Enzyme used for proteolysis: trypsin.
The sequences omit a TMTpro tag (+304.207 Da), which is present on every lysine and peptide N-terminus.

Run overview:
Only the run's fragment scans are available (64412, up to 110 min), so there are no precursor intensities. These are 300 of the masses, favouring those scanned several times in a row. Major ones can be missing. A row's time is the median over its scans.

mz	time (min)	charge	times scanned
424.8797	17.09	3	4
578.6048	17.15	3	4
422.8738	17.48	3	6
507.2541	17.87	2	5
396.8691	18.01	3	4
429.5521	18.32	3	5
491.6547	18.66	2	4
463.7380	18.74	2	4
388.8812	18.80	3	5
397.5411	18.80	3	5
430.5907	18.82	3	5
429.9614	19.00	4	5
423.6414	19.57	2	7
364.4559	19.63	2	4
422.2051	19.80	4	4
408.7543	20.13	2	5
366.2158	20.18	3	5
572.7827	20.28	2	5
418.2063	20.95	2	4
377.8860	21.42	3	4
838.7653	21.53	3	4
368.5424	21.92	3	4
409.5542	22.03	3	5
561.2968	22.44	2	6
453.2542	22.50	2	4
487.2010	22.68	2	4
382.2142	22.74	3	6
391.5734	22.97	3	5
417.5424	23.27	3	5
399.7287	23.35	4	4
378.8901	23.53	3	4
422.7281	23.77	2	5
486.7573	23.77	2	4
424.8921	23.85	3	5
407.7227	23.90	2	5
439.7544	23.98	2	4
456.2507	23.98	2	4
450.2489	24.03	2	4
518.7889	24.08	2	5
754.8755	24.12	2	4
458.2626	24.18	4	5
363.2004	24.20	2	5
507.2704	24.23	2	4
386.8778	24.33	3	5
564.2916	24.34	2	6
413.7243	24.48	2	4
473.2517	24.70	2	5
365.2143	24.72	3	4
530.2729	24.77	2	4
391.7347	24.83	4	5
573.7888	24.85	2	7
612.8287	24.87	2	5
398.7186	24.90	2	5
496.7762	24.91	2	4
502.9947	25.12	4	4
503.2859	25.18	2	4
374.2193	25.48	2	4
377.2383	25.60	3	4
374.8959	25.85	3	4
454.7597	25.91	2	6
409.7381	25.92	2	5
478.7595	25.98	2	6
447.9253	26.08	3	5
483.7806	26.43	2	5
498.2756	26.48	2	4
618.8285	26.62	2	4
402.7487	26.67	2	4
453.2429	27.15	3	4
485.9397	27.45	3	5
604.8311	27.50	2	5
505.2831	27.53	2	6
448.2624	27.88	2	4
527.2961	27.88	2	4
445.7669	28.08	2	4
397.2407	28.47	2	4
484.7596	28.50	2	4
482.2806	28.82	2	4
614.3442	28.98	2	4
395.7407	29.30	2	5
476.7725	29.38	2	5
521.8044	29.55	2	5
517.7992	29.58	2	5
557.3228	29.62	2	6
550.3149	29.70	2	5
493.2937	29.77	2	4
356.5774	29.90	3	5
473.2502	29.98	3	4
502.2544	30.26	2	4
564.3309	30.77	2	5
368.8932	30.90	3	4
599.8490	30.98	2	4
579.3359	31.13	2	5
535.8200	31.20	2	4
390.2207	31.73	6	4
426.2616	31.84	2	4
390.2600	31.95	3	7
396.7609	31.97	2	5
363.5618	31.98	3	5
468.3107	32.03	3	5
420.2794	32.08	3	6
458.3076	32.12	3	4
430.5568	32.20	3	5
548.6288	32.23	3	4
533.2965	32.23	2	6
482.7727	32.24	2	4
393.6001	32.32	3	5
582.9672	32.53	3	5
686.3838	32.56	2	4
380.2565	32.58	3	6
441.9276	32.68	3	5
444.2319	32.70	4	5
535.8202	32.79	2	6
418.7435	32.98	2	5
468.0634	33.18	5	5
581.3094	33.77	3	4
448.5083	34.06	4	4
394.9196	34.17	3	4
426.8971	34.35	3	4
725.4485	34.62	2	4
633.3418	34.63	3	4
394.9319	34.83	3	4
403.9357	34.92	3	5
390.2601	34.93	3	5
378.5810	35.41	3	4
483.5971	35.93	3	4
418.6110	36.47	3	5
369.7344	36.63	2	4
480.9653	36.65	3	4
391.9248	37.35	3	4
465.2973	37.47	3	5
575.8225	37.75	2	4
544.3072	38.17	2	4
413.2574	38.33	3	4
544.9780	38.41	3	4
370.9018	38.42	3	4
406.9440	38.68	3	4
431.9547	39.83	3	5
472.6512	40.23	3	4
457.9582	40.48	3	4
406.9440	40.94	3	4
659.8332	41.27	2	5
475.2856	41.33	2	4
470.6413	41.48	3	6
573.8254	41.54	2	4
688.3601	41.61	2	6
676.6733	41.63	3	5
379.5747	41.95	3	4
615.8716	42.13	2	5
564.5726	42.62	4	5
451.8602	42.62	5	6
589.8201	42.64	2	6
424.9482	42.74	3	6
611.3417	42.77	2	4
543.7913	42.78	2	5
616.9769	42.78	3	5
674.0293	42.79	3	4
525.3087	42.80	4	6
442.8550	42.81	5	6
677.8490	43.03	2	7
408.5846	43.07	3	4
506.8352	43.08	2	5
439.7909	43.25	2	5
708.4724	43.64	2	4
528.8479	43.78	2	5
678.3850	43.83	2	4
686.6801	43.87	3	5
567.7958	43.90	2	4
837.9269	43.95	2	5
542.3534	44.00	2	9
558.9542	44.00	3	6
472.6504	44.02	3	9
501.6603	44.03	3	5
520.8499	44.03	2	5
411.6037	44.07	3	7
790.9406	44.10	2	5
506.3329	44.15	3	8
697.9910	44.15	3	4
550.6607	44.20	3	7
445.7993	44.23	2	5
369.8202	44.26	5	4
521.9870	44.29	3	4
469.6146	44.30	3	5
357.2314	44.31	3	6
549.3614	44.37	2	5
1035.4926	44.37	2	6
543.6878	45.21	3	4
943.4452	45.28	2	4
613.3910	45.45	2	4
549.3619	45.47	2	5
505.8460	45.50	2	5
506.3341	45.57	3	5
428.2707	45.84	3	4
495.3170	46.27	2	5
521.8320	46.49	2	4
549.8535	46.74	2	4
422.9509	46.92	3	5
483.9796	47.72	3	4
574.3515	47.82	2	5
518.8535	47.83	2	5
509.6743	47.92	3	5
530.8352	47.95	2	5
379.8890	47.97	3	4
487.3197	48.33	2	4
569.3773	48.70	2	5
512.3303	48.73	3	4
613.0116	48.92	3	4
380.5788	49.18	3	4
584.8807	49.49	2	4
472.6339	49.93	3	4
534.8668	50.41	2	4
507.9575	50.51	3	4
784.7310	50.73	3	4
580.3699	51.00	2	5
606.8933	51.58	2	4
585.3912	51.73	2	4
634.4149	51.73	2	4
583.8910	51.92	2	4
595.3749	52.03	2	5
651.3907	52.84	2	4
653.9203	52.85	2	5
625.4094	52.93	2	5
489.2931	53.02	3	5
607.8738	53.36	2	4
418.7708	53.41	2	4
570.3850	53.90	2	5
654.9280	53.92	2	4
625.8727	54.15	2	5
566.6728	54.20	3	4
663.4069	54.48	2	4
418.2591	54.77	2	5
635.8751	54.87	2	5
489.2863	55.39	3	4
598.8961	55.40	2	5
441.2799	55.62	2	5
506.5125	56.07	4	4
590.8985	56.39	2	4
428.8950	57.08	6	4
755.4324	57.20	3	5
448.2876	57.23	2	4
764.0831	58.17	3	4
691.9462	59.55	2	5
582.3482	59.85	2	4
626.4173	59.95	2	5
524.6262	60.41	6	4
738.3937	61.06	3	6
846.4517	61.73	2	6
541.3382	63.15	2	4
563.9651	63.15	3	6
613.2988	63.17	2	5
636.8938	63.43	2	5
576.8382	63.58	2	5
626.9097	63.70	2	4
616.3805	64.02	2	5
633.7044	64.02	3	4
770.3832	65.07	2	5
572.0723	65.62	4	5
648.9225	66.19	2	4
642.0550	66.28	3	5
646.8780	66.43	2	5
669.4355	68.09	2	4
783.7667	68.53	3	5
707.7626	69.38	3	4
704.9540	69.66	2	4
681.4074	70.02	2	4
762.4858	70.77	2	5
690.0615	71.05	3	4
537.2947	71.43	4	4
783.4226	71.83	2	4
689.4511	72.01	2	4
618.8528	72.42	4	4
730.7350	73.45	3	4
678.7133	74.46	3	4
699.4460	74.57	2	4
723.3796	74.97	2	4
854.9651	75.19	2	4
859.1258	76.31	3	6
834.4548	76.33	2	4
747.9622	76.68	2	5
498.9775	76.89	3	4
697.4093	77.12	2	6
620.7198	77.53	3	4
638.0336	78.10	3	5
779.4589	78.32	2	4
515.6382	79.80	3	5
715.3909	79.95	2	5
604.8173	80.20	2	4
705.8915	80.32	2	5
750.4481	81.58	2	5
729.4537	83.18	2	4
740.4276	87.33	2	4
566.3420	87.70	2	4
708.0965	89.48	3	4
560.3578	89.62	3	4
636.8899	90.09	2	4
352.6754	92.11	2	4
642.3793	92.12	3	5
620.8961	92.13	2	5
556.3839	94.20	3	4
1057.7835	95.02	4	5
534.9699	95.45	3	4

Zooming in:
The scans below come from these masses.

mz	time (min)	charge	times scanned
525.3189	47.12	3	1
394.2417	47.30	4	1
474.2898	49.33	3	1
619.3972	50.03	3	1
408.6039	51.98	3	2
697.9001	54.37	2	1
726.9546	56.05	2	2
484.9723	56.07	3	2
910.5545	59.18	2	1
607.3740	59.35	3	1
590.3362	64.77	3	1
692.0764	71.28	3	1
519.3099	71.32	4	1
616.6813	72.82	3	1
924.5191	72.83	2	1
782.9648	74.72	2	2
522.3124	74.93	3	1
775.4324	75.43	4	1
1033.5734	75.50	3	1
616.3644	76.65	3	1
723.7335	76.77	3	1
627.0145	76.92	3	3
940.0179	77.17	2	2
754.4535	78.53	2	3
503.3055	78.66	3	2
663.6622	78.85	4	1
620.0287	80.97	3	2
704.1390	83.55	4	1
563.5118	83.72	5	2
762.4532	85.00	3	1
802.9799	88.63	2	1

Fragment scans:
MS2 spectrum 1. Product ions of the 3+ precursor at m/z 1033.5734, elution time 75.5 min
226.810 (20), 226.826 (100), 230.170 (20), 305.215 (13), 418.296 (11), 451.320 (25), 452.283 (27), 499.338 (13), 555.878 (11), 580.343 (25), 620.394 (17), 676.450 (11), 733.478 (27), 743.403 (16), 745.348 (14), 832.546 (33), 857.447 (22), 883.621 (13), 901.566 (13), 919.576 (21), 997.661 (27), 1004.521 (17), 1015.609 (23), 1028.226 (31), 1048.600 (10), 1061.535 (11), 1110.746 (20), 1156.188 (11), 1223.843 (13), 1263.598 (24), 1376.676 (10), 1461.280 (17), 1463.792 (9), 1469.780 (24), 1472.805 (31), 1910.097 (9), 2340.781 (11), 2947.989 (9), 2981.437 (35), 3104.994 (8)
Fragment ions: 451.320 is y1 +K; 883.621 is y2 +K; 997.661 is y3 +N; 499.338 is y3^2+; 1110.746 is y4 +I; 555.878 is y4^2+; 1223.843 is y5 +I; 676.450 is y6^2+ +Q; 452.283 is b1 +F; 580.343 is b2 +Q; 743.403 is b3 +Y; 857.447 is b4 +N; 1004.521 is b5 +F; 1061.535 is b6 +G; 1263.598 is b8 +SD; 1376.676 is b9 +I; 305.215 is tag ion
Call: FQYNFGSDIQNEQIINKK [almost certain, 99%]

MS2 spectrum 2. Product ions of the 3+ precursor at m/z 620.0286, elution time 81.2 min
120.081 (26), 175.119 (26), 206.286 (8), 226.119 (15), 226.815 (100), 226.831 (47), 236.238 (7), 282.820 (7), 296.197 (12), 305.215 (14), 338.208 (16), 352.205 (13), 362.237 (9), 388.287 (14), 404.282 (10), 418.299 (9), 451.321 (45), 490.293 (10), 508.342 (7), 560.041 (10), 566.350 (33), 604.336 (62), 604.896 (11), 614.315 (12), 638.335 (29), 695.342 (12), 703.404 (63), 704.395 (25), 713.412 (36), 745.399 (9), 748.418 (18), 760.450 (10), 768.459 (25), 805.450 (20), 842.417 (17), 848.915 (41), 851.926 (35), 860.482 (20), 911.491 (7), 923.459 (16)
Fragment ions: 451.321 is y1 +K; 566.350 is y2 +N(deam); 713.412 is y3 +F; 860.482 is y4 +F; 362.237 is b1 +G; 490.293 is b2 +Q; 604.336 is b3 +N; 703.404 is b4 +V; 296.197 is int VPV; 120.081 is imm. F; 305.215 is tag ion
Call: GQNVPVVFFN(deam)K [almost certain, 99%]

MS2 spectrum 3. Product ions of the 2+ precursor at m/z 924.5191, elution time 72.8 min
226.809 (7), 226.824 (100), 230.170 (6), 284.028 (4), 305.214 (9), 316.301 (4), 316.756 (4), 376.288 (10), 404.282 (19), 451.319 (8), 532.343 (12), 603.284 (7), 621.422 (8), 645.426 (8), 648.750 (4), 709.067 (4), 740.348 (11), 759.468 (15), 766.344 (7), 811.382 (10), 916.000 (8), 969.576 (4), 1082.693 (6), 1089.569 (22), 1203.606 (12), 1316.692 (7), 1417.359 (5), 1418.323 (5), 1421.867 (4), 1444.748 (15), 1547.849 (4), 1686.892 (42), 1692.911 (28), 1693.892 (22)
Fragment ions: 603.284 is y6; 766.344 is y7 +Y; 1089.569 is y10 +PLI; 1203.606 is y11 +N; 1316.692 is y12 +L; 1444.748 is y13 +Q; 404.282 is b1 +V; 532.343 is b2 +Q; 645.426 is b3 +L; 759.468 is b4 +N; 1082.693 is b7 +PLI; 376.288 is a1; 916.000 is parent-NH3^2+; 305.214 is tag ion
Call: VQLNPLIYGGGQER [highly likely, 90%]

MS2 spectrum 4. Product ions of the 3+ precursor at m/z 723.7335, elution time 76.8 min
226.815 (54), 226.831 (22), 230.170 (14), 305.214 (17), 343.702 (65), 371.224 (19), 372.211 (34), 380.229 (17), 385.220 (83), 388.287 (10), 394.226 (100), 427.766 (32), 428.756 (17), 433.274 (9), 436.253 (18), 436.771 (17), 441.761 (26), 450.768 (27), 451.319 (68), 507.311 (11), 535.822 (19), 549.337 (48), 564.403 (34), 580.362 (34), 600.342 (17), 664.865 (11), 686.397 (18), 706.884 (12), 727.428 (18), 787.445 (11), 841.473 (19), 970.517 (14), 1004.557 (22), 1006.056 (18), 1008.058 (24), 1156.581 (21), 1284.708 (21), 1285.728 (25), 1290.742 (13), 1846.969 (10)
Fragment ions: 451.319 is y1 +K; 580.362 is y2 +Q(deam); 727.428 is y3 +F; 841.473 is y4 +N; 970.517 is y5 +E; 1156.581 is y7 +GE; 436.253 is b1 +M; 549.337 is b2 +I; 686.397 is b3 +H; 343.702 is b3^2+; 787.445 is b4 +T; 394.226 is b4^2+; 450.768 is b5^2+ +L; 507.311 is b6^2+ +L; 535.822 is b7^2+ +G; 600.342 is b8^2+ +E; 664.865 is b9^2+ +E; 385.220 is b4-H2O^2+; 441.761 is b5-H2O^2+; 305.214 is tag ion
Call: MIHTLLGEENFQ(deam)K [almost certain, 99%]

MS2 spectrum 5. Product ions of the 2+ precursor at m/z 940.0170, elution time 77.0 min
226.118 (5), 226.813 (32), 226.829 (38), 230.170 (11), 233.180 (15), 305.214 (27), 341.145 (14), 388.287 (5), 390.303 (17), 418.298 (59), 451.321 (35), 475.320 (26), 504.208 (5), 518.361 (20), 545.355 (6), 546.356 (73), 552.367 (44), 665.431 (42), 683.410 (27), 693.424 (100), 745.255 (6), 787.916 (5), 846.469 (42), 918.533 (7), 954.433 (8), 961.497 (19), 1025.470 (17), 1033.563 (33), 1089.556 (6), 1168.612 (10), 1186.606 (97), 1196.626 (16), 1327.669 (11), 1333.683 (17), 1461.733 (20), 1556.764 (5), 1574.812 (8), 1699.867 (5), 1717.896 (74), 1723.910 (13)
Fragment ions: 451.321 is y1 +K; 552.367 is y2 +T; 683.410 is y3 +M; 846.469 is y4 +Y; 961.497 is y5 +D; 1089.556 is y6 +Q; 1186.606 is y7 +P; 1333.683 is y8 +F; 1461.733 is y10 +GA; 418.298 is b1 +L; 475.320 is b2 +G; 546.356 is b3 +A; 693.424 is b4 +F; 918.533 is b6 +PQ; 1033.563 is b7 +D; 1196.626 is b8 +Y; 1327.669 is b9 +M; 390.303 is a1; 518.361 is a3; 665.431 is a4; 226.118 is int PQ; 341.145 is int PQD; 504.208 is int PQDY; 305.214 is tag ion
Call: LGAFPQDYMTK [almost certain, 99%]

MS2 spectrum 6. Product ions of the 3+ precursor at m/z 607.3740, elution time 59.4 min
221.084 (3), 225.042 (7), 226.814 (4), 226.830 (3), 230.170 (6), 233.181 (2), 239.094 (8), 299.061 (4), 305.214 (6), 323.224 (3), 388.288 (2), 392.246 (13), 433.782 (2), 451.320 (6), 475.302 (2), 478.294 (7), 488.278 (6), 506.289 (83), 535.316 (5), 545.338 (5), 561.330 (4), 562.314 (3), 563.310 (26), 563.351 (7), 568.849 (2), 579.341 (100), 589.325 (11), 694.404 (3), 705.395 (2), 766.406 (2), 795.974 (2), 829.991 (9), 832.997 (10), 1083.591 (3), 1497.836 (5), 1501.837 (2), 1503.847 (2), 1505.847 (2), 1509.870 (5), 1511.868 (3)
Fragment ions: 451.320 is y1 +K; 694.404 is y3 +QD; 1083.591 is y6 +ELF; 433.782 is b2^2+ +KE; 305.214 is tag ion
Call: KELFQDK [highly likely, 90%]

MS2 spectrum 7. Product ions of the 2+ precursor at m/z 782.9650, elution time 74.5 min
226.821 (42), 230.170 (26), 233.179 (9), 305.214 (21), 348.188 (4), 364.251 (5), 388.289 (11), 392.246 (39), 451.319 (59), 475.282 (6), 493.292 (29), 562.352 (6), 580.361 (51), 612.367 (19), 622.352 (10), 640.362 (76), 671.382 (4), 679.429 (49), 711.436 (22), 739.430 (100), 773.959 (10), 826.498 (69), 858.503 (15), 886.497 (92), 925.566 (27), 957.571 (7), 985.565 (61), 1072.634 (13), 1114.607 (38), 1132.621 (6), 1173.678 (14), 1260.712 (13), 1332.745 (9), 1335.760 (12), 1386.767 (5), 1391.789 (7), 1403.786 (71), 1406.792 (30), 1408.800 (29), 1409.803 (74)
Fragment ions: 451.319 is y1 +K; 580.361 is y2 +E; 679.429 is y3 +V; 826.498 is y4 +F; 925.566 is y5 +V; 1072.634 is y6 +F; 1173.678 is y7 +T; 392.246 is b1 +S; 493.292 is b2 +T; 640.362 is b3 +F; 739.430 is b4 +V; 886.497 is b5 +F; 985.565 is b6 +V; 1114.607 is b7 +E; 562.352 is y2-H2O; 475.282 is b2-H2O; 622.352 is b3-H2O; 364.251 is a1; 612.367 is a3; 711.436 is a4; 858.503 is a5; 957.571 is a6; 773.959 is parent-H2O^2+; 348.188 is int TFV; 305.214 is tag ion
Call: STFVFVEK [almost certain, 99%]

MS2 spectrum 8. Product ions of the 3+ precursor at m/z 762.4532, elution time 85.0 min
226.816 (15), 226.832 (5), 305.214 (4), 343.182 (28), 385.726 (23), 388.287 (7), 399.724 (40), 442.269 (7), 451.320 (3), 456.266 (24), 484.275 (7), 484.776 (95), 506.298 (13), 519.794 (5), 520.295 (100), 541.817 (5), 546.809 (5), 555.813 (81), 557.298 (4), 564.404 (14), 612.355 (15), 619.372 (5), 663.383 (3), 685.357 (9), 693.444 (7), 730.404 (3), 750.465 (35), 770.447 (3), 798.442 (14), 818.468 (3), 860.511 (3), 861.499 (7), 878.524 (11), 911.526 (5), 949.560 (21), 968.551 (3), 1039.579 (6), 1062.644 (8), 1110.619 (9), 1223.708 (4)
Fragment ions: 564.404 is y2 +KL; 693.444 is y3 +E; 750.465 is y4 +G; 878.524 is y5 +Q; 949.560 is y6 +A; 1062.644 is y7 +L; 442.269 is b1 +H; 557.298 is b2 +D; 685.357 is b4 +AG; 343.182 is b4^2+; 798.442 is b5 +L; 399.724 is b5^2+; 911.526 is b6 +L; 456.266 is b6^2+; 968.551 is b7 +G; 484.776 is b7^2+; 1039.579 is b8 +A; 520.295 is b8^2+; 1110.619 is b9 +A; 555.813 is b9^2+; 1223.708 is b10 +L; 612.355 is b10^2+; 860.511 is y5-H2O; 861.499 is y5-NH3; 546.809 is b9-H2O^2+; 770.447 is a5; 619.372 is int GEK; 305.214 is tag ion
Call: HDAGLLGAALLAQGEKL [almost certain, 99%]

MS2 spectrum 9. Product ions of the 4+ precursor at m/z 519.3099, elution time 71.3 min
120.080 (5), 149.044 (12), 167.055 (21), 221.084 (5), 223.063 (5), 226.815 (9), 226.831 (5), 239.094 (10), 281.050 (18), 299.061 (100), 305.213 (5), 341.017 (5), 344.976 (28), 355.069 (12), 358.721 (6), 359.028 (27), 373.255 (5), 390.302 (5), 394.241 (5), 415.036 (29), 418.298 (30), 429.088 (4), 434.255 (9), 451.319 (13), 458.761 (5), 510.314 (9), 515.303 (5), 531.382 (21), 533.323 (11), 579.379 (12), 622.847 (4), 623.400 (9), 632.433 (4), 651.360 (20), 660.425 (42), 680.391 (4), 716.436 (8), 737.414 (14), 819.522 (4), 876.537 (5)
Fragment ions: 451.319 is y1 +K; 579.379 is y2 +Q; 716.436 is y3 +H; 358.721 is y3^2+; 394.241 is y4^2+ +A; 458.761 is y5^2+ +E; 515.303 is y6^2+ +L; 622.847 is y9^2+ +GGT; 651.360 is y10^2+ +G; 418.298 is b1 +L; 531.382 is b2 +L; 660.425 is b3 +E; 390.302 is a1; 632.433 is a3; 305.213 is tag ion
Call: LLEIGGGTLEAHQK [more likely than not, 75%] or LLEIGGGTIEAHQK [less likely, 25%]
Probable co-eluting peptide: EVFGPVLHVVR/3 at m/z 519.31, with 373.255 is y3; 510.314 is y4; 533.323 is b2; 623.400 is y5; 680.391 is b3; 737.414 is b4; 819.522 is y7; 876.537 is y8

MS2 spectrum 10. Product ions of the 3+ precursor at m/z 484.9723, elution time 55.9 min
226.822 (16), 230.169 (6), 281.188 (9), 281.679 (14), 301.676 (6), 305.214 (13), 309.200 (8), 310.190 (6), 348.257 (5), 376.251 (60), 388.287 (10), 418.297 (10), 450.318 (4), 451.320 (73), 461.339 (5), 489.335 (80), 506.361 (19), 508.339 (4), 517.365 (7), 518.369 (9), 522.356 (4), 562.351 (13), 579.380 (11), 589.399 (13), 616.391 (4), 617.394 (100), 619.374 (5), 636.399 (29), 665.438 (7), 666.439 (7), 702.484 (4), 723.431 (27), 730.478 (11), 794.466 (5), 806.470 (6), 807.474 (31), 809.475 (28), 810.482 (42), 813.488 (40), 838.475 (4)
Fragment ions: 451.320 is y1 +K; 579.380 is y2 +Q; 636.399 is y3 +G; 723.431 is y4 +S; 376.251 is b1 +A; 489.335 is b2 +L; 617.394 is b3 +Q; 730.478 is b4 +L; 562.351 is y2-NH3; 281.679 is y2-NH3^2+; 619.374 is y3-NH3; 310.190 is y3-NH3^2+; 348.257 is a1; 461.339 is a2; 589.399 is a3; 702.484 is a4; 305.214 is tag ion
Call: ALQLSGQK [almost certain, 99%]

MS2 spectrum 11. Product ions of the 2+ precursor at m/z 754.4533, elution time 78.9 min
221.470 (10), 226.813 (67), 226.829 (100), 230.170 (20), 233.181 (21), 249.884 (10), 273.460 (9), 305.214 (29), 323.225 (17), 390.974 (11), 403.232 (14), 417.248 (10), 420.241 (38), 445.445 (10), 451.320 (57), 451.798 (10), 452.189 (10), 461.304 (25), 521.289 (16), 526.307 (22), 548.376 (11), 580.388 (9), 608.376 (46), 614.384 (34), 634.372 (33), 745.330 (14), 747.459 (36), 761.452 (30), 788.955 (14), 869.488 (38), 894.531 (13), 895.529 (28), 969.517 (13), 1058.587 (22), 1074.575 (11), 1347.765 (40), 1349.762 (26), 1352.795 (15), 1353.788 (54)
Fragment ions: 451.320 is y1 +K; 614.384 is y2 +Y; 761.452 is y3 +F; 420.241 is b1 +D; 521.289 is b2 +T; 634.372 is b3 +L; 747.459 is b4 +L; 894.531 is b5 +F; 305.214 is tag ion
Call: DTLLFYK [almost certain, 98%]

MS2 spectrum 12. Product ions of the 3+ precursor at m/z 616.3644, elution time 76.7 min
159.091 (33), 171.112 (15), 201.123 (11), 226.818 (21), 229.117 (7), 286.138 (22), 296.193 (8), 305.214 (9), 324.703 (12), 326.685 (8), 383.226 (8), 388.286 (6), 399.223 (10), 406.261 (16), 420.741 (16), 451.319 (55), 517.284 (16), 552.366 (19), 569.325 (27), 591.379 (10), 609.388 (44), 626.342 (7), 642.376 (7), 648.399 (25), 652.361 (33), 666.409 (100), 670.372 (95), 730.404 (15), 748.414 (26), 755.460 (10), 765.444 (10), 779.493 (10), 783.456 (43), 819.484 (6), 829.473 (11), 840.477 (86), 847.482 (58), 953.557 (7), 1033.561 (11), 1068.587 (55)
Fragment ions: 451.319 is y1 +K; 552.366 is y2 +T; 609.388 is y3 +G; 666.409 is y4 +G; 779.493 is y5 +L; 406.261 is b1 +T; 569.325 is b2 +Y; 670.372 is b3 +T; 783.456 is b4 +I; 840.477 is b5 +G; 953.557 is b6 +L; 1068.587 is b7 +D; 591.379 is y3-H2O; 296.193 is y3-H2O^2+; 648.399 is y4-H2O; 324.703 is y4-H2O^2+; 652.361 is b3-H2O; 765.444 is b4-H2O; 642.376 is a3; 755.460 is a4; 171.112 is int IG; 201.123 is int LD-CO; 229.117 is int LD; 286.138 is int GLD; 399.223 is int IGLD; 305.214 is tag ion
Call: TYTIGLDLGGTK [almost certain, 99%]

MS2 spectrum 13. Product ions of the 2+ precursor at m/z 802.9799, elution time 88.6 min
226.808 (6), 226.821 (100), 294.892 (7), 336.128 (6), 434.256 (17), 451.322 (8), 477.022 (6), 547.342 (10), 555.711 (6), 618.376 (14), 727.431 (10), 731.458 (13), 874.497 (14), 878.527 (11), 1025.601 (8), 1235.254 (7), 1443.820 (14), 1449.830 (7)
Fragment ions: 451.322 is y1 +K; 727.431 is y3 +FE; 874.497 is y4 +F; 434.256 is b1 +E; 547.342 is b2 +L; 618.376 is b3 +A; 731.458 is b4 +L; 878.527 is b5 +F; 1025.601 is b6 +F
Call: ELALFFEK [almost certain, 99%]

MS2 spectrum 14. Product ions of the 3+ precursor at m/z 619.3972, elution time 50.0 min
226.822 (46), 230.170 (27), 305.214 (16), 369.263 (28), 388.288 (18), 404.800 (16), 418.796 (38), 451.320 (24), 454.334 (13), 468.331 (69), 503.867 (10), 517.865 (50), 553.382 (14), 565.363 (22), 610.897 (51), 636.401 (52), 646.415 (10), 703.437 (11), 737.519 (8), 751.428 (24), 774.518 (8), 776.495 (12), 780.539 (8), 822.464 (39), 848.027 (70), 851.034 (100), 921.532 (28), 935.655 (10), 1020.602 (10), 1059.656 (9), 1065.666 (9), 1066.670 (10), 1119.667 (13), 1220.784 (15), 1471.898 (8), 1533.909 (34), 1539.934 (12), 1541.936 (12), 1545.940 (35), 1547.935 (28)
Fragment ions: 451.320 is y1 +K; 565.363 is y2 +N; 636.401 is y3 +A; 751.428 is y4 +D; 822.464 is y5 +A; 921.532 is y6 +V; 1020.602 is y7 +V; 1119.667 is y8 +V; 737.519 is b1 +K; 369.263 is b1^2+; 418.796 is b2^2+ +V; 935.655 is b3 +V; 468.331 is b3^2+; 517.865 is b4^2+ +V; 553.382 is b5^2+ +A; 1220.784 is b6 +D; 610.897 is b6^2+; 646.415 is b7^2+ +A; 703.437 is b8^2+ +N; 305.214 is tag ion
Call: KVVVADANK [almost certain, 99%]

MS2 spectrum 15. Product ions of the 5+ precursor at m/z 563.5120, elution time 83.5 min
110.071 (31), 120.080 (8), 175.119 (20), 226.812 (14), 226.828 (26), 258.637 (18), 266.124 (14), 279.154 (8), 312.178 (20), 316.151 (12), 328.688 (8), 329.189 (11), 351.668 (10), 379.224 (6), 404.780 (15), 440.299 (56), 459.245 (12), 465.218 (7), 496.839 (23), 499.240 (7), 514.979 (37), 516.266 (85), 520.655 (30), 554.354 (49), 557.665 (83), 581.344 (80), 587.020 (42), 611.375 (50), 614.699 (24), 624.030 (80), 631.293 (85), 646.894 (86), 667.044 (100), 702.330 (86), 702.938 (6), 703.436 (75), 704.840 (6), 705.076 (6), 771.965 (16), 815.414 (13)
Fragment ions: 175.119 is y1 +R; 312.178 is y2 +H; 459.245 is y3 +F; 516.266 is y4 +G; 258.637 is y4^2+; 631.293 is y5 +N(deam); 316.151 is y5^2+; 702.330 is y6 +A; 351.668 is y6^2+; 815.414 is y7 +L; 704.840 is y12^2+; 404.780 is b2^2+ +KA; 440.299 is b3^2+ +A; 496.839 is b4^2+ +I; 554.354 is b5^2+ +D; 611.375 is b6^2+ +N; 646.894 is b7^2+ +A; 703.436 is b8^2+ +I; 771.965 is b9^2+ +H; 514.979 is b9^3+; 557.665 is b10^3+ +Q; 581.344 is b11^3+ +A; 624.030 is b12^3+ +Q; 667.044 is b13^3+ +E; 499.240 is y4-NH3; 266.124 is int HQ; 465.218 is int HQAQ; 110.071 is imm. H; 120.080 is imm. F
Call: KAAIDNAIHQAQELAN(deam)GFHR [almost certain, 99%]

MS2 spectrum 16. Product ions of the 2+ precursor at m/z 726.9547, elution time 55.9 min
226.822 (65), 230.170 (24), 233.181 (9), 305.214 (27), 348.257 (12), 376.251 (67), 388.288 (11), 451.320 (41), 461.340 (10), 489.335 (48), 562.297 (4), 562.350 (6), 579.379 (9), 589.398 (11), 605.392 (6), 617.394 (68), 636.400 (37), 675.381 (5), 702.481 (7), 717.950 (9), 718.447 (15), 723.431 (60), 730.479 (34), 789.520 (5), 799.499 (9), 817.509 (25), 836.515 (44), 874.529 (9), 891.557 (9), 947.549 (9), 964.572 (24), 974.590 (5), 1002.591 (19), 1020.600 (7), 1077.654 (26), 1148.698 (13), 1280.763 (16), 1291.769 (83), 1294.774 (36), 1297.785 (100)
Same neutral mass as scan 10, in a different charge state and at about the same time. Shared peaks include scan 10's b1, b2, b3, b4, y1, y2, y3 and y4.
Fragment ions: 451.320 is y1 +K; 579.379 is y2 +Q; 636.400 is y3 +G; 723.431 is y4 +S; 836.515 is y5 +L; 964.572 is y6 +Q; 1077.654 is y7 +L; 376.251 is b1 +A; 489.335 is b2 +L; 617.394 is b3 +Q; 730.479 is b4 +L; 817.509 is b5 +S; 874.529 is b6 +G; 1002.591 is b7 +Q; 562.350 is y2-NH3; 947.549 is y6-NH3; 799.499 is b5-H2O; 348.257 is a1; 461.340 is a2; 589.398 is a3; 702.481 is a4; 974.590 is a7; 717.950 is parent-H2O^2+; 718.447 is parent-NH3^2+; 305.214 is tag ion
Call: ALQLSGQK [almost certain, 99%]

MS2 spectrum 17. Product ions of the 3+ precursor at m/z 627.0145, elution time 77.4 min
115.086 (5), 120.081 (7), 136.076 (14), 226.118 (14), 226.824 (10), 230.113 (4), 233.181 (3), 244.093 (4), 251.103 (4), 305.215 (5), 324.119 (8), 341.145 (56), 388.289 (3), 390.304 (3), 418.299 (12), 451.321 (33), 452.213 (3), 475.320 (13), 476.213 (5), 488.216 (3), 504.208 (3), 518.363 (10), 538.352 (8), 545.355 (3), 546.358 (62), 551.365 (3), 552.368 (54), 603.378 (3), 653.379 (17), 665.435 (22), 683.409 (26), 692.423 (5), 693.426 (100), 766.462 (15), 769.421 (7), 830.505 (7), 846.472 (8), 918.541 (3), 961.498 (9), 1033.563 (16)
Same neutral mass as scan 5, at another charge and at about the same time. Recurring here: scan 5's b4, b6, b7, y1, y2, y3, y4 and y5.
Fragment ions: 451.321 is y1 +K; 552.368 is y2 +T; 683.409 is y3 +M; 846.472 is y4 +Y; 961.498 is y5 +D; 418.299 is b1 +L; 475.320 is b2 +G; 546.358 is b3 +A; 693.426 is b4 +F; 918.541 is b6 +PQ; 1033.563 is b7 +D; 390.304 is a1; 518.363 is a3; 665.435 is a4; 226.118 is int PQ; 244.093 is int QD; 341.145 is int PQD; 488.216 is int FPQD; 504.208 is int PQDY; 120.081 is imm. F; 136.076 is imm. Y; 305.215 is tag ion
Call: LGAFPQDYMTK [almost certain, 99%]

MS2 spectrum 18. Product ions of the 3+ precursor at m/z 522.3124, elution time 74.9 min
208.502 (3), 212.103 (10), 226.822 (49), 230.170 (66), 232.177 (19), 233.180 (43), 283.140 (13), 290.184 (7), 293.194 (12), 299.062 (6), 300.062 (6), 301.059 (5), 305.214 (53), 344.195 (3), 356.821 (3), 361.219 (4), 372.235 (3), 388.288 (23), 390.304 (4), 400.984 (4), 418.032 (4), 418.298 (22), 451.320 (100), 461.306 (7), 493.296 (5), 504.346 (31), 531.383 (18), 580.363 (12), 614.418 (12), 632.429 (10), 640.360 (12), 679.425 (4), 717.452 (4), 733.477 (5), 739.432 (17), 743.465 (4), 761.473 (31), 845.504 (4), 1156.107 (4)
The same neutral mass as scan 7, at another charge and at about the same time. Recurring here: that scan's b2, b3, b4, y1, y2 and y3.
Fragment ions: 451.320 is y1 +K; 580.363 is y2 +E; 679.425 is y3 +V; 493.296 is b2 +ST; 640.360 is b3 +F; 739.432 is b4 +V; 305.214 is tag ion
Call: STFVFVEK [almost certain, 98%]

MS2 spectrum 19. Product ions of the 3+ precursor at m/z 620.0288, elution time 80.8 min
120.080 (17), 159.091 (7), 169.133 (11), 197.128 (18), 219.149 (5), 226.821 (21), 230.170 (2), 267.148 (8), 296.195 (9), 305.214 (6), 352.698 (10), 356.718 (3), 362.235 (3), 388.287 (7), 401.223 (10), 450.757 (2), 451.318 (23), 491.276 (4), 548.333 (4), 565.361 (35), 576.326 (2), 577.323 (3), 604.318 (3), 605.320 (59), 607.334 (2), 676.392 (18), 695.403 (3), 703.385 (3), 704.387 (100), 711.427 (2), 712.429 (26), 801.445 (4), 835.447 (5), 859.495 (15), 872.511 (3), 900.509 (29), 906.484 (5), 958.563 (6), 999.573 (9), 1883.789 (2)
Fragment ions: 451.318 is y1 +K; 565.361 is y2 +N; 712.429 is y3 +F; 356.718 is y3^2+; 859.495 is y4 +F; 958.563 is y5 +V; 362.235 is b1 +G; 491.276 is b2 +Q(deam); 605.320 is b3 +N; 704.387 is b4 +V; 801.445 is b5 +P; 900.509 is b6 +V; 999.573 is b7 +V; 548.333 is y2-NH3; 695.403 is y3-NH3; 577.323 is a3; 676.392 is a4; 872.511 is a6; 169.133 is int VP-CO; 197.128 is int VP; 296.195 is int VPV; 120.080 is imm. F; 305.214 is tag ion
Call: GQ(deam)NVPVVFFNK [highly likely, 95%]

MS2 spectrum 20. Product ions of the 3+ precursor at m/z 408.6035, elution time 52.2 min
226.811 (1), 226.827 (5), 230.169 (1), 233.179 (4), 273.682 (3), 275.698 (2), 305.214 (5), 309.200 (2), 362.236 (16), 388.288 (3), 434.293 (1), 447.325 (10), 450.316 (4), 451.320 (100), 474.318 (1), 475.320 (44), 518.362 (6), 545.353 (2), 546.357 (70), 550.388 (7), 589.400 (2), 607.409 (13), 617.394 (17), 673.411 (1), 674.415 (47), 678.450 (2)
Fragment ions: 451.320 is y1 +K; 550.388 is y2 +V; 275.698 is y2^2+; 607.409 is y3 +G; 678.450 is y4 +A; 362.236 is b1 +G; 475.320 is b2 +L; 546.357 is b3 +A; 617.394 is b4 +A; 674.415 is b5 +G; 434.293 is y1-NH3; 589.400 is y3-H2O; 447.325 is a2; 518.362 is a3; 305.214 is tag ion
Call: GLAAGVK [almost certain, 99%]

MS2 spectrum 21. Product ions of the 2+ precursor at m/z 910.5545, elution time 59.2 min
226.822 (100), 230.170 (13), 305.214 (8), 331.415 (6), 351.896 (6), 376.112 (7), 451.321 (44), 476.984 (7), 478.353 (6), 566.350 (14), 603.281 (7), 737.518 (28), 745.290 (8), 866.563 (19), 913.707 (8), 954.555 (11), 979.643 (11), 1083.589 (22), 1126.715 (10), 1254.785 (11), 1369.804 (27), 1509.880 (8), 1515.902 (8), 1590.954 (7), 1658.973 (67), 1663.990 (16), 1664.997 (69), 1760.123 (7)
Fragment ions: 451.321 is y1 +K; 566.350 is y2 +D; 954.555 is y5 +LFQ; 737.518 is b1 +K; 866.563 is b2 +E; 979.643 is b3 +L; 1126.715 is b4 +F; 1254.785 is b5 +Q; 1369.804 is b6 +D; 305.214 is tag ion
Call: KELFQDK [almost certain, 99%]

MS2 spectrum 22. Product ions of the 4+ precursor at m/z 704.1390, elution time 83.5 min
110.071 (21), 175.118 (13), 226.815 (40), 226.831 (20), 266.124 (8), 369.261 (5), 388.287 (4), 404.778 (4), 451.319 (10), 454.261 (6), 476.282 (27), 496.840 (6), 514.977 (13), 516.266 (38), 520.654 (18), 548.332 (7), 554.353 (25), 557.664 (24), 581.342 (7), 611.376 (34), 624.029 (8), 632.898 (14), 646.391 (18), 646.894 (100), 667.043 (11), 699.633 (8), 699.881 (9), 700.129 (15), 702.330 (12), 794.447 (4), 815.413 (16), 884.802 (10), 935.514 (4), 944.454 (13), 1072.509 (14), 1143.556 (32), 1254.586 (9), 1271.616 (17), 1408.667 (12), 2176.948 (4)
Same neutral mass as scan 15, at another charge and at about the same time. The peaks in common include that scan's b10^3+, b11^3+, b12^3+, b13^3+, y1, y4, y6 and y7.
Fragment ions: 175.118 is y1 +R; 516.266 is y4 +GFH; 702.330 is y6 +AN(deam); 815.413 is y7 +L; 944.454 is y8 +E; 1072.509 is y9 +Q; 1143.556 is y10 +A; 1271.616 is y11 +Q; 1408.667 is y12 +H; 369.261 is b1^2+ +K; 404.778 is b2^2+ +A; 496.840 is b4^2+ +AI; 554.353 is b5^2+ +D; 611.376 is b6^2+ +N; 646.894 is b7^2+ +A; 514.977 is b9^3+ +IH; 557.664 is b10^3+ +Q; 581.342 is b11^3+ +A; 624.029 is b12^3+ +Q; 667.043 is b13^3+ +E; 1254.586 is y11-NH3; 699.633 is parent-H2O^4+; 699.881 is parent-NH3^4+; 266.124 is int HQ; 110.071 is imm. H; 700.129 is parent-NH3^4+ iso1
Call: KAAIDNAIHQAQELAN(deam)GFHR [almost certain, 99%]

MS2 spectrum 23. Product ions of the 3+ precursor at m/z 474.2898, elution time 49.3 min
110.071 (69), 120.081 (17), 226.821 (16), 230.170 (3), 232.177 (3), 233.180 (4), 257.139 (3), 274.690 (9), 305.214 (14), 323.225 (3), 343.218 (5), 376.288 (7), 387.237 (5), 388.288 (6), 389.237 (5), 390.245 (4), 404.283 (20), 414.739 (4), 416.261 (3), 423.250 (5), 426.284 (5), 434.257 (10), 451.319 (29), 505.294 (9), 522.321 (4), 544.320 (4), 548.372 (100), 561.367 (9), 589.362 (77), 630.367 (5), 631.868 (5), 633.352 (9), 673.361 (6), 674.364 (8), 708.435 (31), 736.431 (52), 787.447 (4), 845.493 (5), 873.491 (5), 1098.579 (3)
Fragment ions: 451.319 is y1 +K; 548.372 is y2 +P; 274.690 is y2^2+; 343.218 is y3^2+ +H; 404.283 is b1 +V; 589.362 is b3 +AN; 736.431 is b4 +F; 873.491 is b5 +H; 376.288 is a1; 561.367 is a3; 708.435 is a4; 845.493 is a5; 110.071 is imm. H; 120.081 is imm. F; 305.214 is tag ion
Call: VANFHPK [almost certain, 99%]
Probable co-eluting peptide: EAQIEQQLR/3 at m/z 473.60, with 416.261 is y3; 505.294 is b2; 544.320 is y4; 633.352 is b3; 673.361 is y5

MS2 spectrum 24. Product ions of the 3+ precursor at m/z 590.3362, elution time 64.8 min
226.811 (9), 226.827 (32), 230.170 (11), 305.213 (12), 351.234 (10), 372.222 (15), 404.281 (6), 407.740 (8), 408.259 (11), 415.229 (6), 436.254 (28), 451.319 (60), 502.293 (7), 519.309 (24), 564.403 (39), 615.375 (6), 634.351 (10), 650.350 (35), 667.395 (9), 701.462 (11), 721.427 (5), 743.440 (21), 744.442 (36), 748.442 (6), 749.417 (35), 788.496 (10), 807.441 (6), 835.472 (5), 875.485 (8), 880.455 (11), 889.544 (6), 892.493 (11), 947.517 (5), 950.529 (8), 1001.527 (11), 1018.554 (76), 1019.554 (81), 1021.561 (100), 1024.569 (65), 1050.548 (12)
Fragment ions: 451.319 is y1 +K; 564.403 is y2 +I; 701.462 is y3 +H; 351.234 is y3^2+; 788.496 is y4 +S; 889.544 is y5 +T; 404.281 is b1 +V; 519.309 is b2 +D; 650.350 is b3 +M; 749.417 is b4 +V; 880.455 is b5 +M; 721.427 is a4; 305.213 is tag ion
Call: VDMVMTSHIK [almost certain, 99%]

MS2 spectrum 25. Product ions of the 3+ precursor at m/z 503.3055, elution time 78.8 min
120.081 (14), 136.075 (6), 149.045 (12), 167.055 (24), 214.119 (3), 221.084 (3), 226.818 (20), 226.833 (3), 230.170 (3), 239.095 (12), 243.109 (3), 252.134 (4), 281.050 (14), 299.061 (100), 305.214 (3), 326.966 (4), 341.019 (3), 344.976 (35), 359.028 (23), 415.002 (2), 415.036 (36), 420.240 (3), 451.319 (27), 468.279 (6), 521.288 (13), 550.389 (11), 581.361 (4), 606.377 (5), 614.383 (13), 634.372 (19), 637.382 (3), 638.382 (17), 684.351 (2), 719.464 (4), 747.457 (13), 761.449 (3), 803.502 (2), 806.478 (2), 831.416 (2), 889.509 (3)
Same neutral mass as scan 11, in a different charge state and at about the same time. Shared peaks include scan 11's b1, b2, b3, b4, y1, y2 and y3.
Fragment ions: 451.319 is y1 +K; 614.383 is y2 +Y; 761.449 is y3 +F; 420.240 is b1 +D; 521.288 is b2 +T; 634.372 is b3 +L; 747.457 is b4 +L; 606.377 is a3; 719.464 is a4; 120.081 is imm. F; 136.075 is imm. Y; 305.214 is tag ion
Call: DTLLFYK [almost certain, 99%]

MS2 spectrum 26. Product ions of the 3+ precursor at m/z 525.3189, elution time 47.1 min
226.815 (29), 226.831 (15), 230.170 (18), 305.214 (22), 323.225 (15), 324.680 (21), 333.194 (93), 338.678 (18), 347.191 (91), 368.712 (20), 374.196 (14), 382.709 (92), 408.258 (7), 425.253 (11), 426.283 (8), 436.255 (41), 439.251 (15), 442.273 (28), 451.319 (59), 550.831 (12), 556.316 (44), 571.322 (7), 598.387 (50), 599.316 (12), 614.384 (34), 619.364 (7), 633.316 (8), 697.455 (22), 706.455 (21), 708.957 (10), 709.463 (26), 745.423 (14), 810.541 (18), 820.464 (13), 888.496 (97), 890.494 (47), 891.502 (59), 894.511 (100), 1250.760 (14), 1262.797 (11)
Fragment ions: 451.319 is y1 +K; 598.387 is y2 +F; 697.455 is y3 +V; 810.541 is y4 +L; 442.273 is b1 +H; 556.316 is b2 +N; 347.191 is b3^2+ +H; 382.709 is b4^2+ +A; 439.251 is b5^2+ +L; 338.678 is b3-NH3^2+; 374.196 is b4-NH3^2+; 305.214 is tag ion
Call: HNHALVFK [almost certain, 99%]

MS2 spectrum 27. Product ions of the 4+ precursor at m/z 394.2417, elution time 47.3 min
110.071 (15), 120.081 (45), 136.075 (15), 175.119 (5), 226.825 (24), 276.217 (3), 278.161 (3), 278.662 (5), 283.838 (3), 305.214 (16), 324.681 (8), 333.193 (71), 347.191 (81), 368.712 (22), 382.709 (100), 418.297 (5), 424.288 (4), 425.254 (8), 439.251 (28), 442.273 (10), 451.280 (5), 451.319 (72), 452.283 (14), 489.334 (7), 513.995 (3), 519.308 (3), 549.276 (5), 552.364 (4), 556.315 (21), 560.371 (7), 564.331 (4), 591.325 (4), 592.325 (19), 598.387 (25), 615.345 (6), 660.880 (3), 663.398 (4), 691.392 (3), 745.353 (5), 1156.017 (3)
Same neutral mass as scan 26, at another charge and at about the same time. Recurring here: that scan's b1, b2, b3^2+, b4^2+, b5^2+, y1 and y2.
Fragment ions: 451.319 is y1 +K; 598.387 is y2 +F; 442.273 is b1 +H; 556.315 is b2 +N; 278.662 is b2^2+; 347.191 is b3^2+ +H; 382.709 is b4^2+ +A; 439.251 is b5^2+ +L; 110.071 is imm. H; 120.081 is imm. F; 305.214 is tag ion
Call: HNHALVFK [almost certain, 99%]

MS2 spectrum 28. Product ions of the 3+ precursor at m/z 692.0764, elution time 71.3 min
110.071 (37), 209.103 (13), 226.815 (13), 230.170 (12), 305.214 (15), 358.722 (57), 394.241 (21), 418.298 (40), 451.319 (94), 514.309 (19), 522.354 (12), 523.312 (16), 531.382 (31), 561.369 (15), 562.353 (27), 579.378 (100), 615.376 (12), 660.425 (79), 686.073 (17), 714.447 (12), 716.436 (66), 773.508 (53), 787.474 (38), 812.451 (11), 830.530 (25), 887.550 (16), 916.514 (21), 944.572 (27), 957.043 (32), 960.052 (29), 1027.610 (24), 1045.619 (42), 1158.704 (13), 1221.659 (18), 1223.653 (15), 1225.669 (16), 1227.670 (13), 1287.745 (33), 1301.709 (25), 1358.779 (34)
Fragment ions: 451.319 is y1 +K; 579.378 is y2 +Q; 716.436 is y3 +H; 358.722 is y3^2+; 787.474 is y4 +A; 394.241 is y4^2+; 916.514 is y5 +E; 1301.709 is y10; 418.298 is b1 +L; 531.382 is b2 +L; 660.425 is b3 +E; 773.508 is b4 +I; 830.530 is b5 +G; 887.550 is b6 +G; 944.572 is b7 +G; 1045.619 is b8 +T; 1158.704 is b9 +L; 1287.745 is b10 +E; 1358.779 is b11 +A; 812.451 is b13^2+ +HQ; 561.369 is y2-H2O; 562.353 is y2-NH3; 1227.670 is y9-NH3; 1027.610 is b8-H2O; 686.073 is parent-H2O^3+; 209.103 is int AH; 110.071 is imm. H; 305.214 is tag ion
Call: LLEIGGGTLEAHQK [more likely than not, 75%] or LLEIGGGTIEAHQK [less likely, 25%]

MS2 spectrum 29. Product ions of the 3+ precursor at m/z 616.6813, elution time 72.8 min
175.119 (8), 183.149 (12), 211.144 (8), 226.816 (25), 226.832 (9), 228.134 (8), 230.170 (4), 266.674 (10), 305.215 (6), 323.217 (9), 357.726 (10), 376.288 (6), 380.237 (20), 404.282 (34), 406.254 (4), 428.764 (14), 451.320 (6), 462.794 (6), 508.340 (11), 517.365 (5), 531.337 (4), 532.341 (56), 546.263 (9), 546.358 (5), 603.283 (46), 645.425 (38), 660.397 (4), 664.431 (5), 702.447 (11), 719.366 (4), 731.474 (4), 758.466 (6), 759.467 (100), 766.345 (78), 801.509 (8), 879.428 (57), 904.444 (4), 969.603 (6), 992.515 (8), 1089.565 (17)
The same neutral mass as scan 3, in a different charge state and at about the same time. Shared peaks include scan 3's b1, b2, b3, b4, y6, y7 and y10.
Fragment ions: 175.119 is y1 +R; 546.263 is y5; 603.283 is y6 +G; 766.345 is y7 +Y; 879.428 is y8 +I; 992.515 is y9 +L; 1089.565 is y10 +P; 404.282 is b1 +V; 532.341 is b2 +Q; 645.425 is b3 +L; 759.467 is b4 +N; 969.603 is b6 +PL; 376.288 is a1; 731.474 is a4; 183.149 is int PL-CO; 211.144 is int PL; 228.134 is int LN; 305.215 is tag ion
Call: VQLNPLIYGGGQER [almost certain, 99%]

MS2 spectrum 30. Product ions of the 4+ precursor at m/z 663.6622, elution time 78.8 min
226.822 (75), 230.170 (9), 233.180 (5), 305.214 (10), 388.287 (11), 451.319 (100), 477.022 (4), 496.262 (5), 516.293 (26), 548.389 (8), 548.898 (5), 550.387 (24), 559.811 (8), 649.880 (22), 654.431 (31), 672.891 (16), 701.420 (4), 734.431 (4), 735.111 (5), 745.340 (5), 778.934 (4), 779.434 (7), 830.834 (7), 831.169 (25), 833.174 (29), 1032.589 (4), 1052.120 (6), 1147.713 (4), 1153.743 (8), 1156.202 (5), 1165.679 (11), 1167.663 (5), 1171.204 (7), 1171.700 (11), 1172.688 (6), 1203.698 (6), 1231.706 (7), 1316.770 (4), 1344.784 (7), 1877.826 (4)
Fragment ions: 451.319 is y1 +K; 550.387 is y2 +V; 548.389 is y4^2+ +KL; 654.431 is y6^2+ +PD; 516.293 is b6^2+; 559.811 is b7^2+ +S; 1231.706 is b8 +L; 1344.784 is b9 +I; 672.891 is b9^2+; 778.934 is b11^2+ +PD; 701.420 is b13^3+ +KL; 1203.698 is a8; 305.214 is tag ion; 779.434 is b11^2+ iso1
Call: VRENLDSLIPDKLVK [almost certain, 99%]

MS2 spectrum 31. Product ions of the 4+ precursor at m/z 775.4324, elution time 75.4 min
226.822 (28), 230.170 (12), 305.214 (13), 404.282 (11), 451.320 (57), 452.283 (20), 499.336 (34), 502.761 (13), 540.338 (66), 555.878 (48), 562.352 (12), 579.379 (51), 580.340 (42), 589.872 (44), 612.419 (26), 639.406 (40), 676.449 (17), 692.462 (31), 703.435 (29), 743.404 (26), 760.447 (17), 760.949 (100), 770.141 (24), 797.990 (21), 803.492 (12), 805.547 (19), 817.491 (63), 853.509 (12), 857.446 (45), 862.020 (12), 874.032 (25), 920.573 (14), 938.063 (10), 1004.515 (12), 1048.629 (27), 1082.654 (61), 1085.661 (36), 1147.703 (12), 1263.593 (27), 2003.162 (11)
The same neutral mass as scan 1, in a different charge state and at about the same time. The peaks in common include scan 1's b3, b4, b5, b8, y1, y3^2+, y4^2+ and y6^2+.
Fragment ions: 451.320 is y1 +K; 499.336 is y3^2+ +NK; 555.878 is y4^2+ +I; 612.419 is y5^2+ +I; 676.449 is y6^2+ +Q; 797.990 is y8^2+ +NE; 862.020 is y9^2+ +Q; 452.283 is b1 +F; 580.340 is b2 +Q; 743.404 is b3 +Y; 857.446 is b4 +N; 1004.515 is b5 +F; 1263.593 is b8 +GSD; 853.509 is y9-NH3^2+; 305.214 is tag ion
Call: FQYNFGSDIQNEQIINKK [almost certain, 99%]
Probable co-eluting peptide: VKQDVVQDLIQK/3 at m/z 775.82, with 579.379 is y2; 692.462 is y3; 805.547 is y4; 920.573 is y5; 1048.629 is y6; 1147.703 is y7

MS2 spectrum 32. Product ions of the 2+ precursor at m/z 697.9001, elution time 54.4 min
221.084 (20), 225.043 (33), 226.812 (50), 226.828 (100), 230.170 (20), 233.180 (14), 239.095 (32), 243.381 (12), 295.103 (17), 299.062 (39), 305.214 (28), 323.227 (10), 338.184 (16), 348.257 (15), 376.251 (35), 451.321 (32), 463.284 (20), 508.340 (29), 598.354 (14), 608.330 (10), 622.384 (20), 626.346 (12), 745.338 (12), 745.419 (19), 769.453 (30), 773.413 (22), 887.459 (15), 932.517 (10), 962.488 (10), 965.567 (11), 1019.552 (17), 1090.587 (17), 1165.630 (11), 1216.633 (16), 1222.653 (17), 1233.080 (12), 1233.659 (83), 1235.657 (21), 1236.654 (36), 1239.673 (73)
Fragment ions: 451.321 is y1 +K; 508.340 is y2 +G; 622.384 is y3 +N; 769.453 is y4 +F; 932.517 is y5 +Y; 1019.552 is y6 +S; 376.251 is b1 +A; 463.284 is b2 +S; 626.346 is b3 +Y; 773.413 is b4 +F; 887.459 is b5 +N; 608.330 is b3-H2O; 348.257 is a1; 598.354 is a3; 745.419 is a4; 305.214 is tag ion
Call: ASYFNGK [almost certain, 99%]

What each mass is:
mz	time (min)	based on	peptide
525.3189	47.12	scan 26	HNHALVFK
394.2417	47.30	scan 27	HNHALVFK
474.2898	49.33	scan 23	VANFHPK
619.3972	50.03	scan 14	KVVVADANK
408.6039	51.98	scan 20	GLAAGVK
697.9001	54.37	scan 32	ASYFNGK
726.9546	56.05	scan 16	ALQLSGQK
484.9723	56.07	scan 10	ALQLSGQK
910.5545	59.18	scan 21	KELFQDK
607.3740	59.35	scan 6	KELFQDK
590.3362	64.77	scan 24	VDMVMTSHIK
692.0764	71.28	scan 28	LLEIGGGTLEAHQK (I or L uncertain)
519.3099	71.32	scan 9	LLEIGGGTLEAHQK (I or L uncertain)
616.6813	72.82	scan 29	VQLNPLIYGGGQER
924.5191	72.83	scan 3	VQLNPLIYGGGQER
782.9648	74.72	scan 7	STFVFVEK
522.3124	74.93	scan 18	STFVFVEK
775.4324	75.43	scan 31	FQYNFGSDIQNEQIINKK
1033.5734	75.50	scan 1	FQYNFGSDIQNEQIINKK
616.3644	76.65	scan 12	TYTIGLDLGGTK
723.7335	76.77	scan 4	MIHTLLGEENFQ(deam)K
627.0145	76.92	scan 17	LGAFPQDYMTK
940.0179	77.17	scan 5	LGAFPQDYMTK
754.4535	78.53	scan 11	DTLLFYK
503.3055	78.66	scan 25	DTLLFYK
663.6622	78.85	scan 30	VRENLDSLIPDKLVK
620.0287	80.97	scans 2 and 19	GQNVPVVFFN(deam)K
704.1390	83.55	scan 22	KAAIDNAIHQAQELAN(deam)GFHR
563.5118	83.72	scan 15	KAAIDNAIHQAQELAN(deam)GFHR
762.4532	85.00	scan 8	HDAGLLGAALLAQGEKL
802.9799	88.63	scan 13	ELALFFEK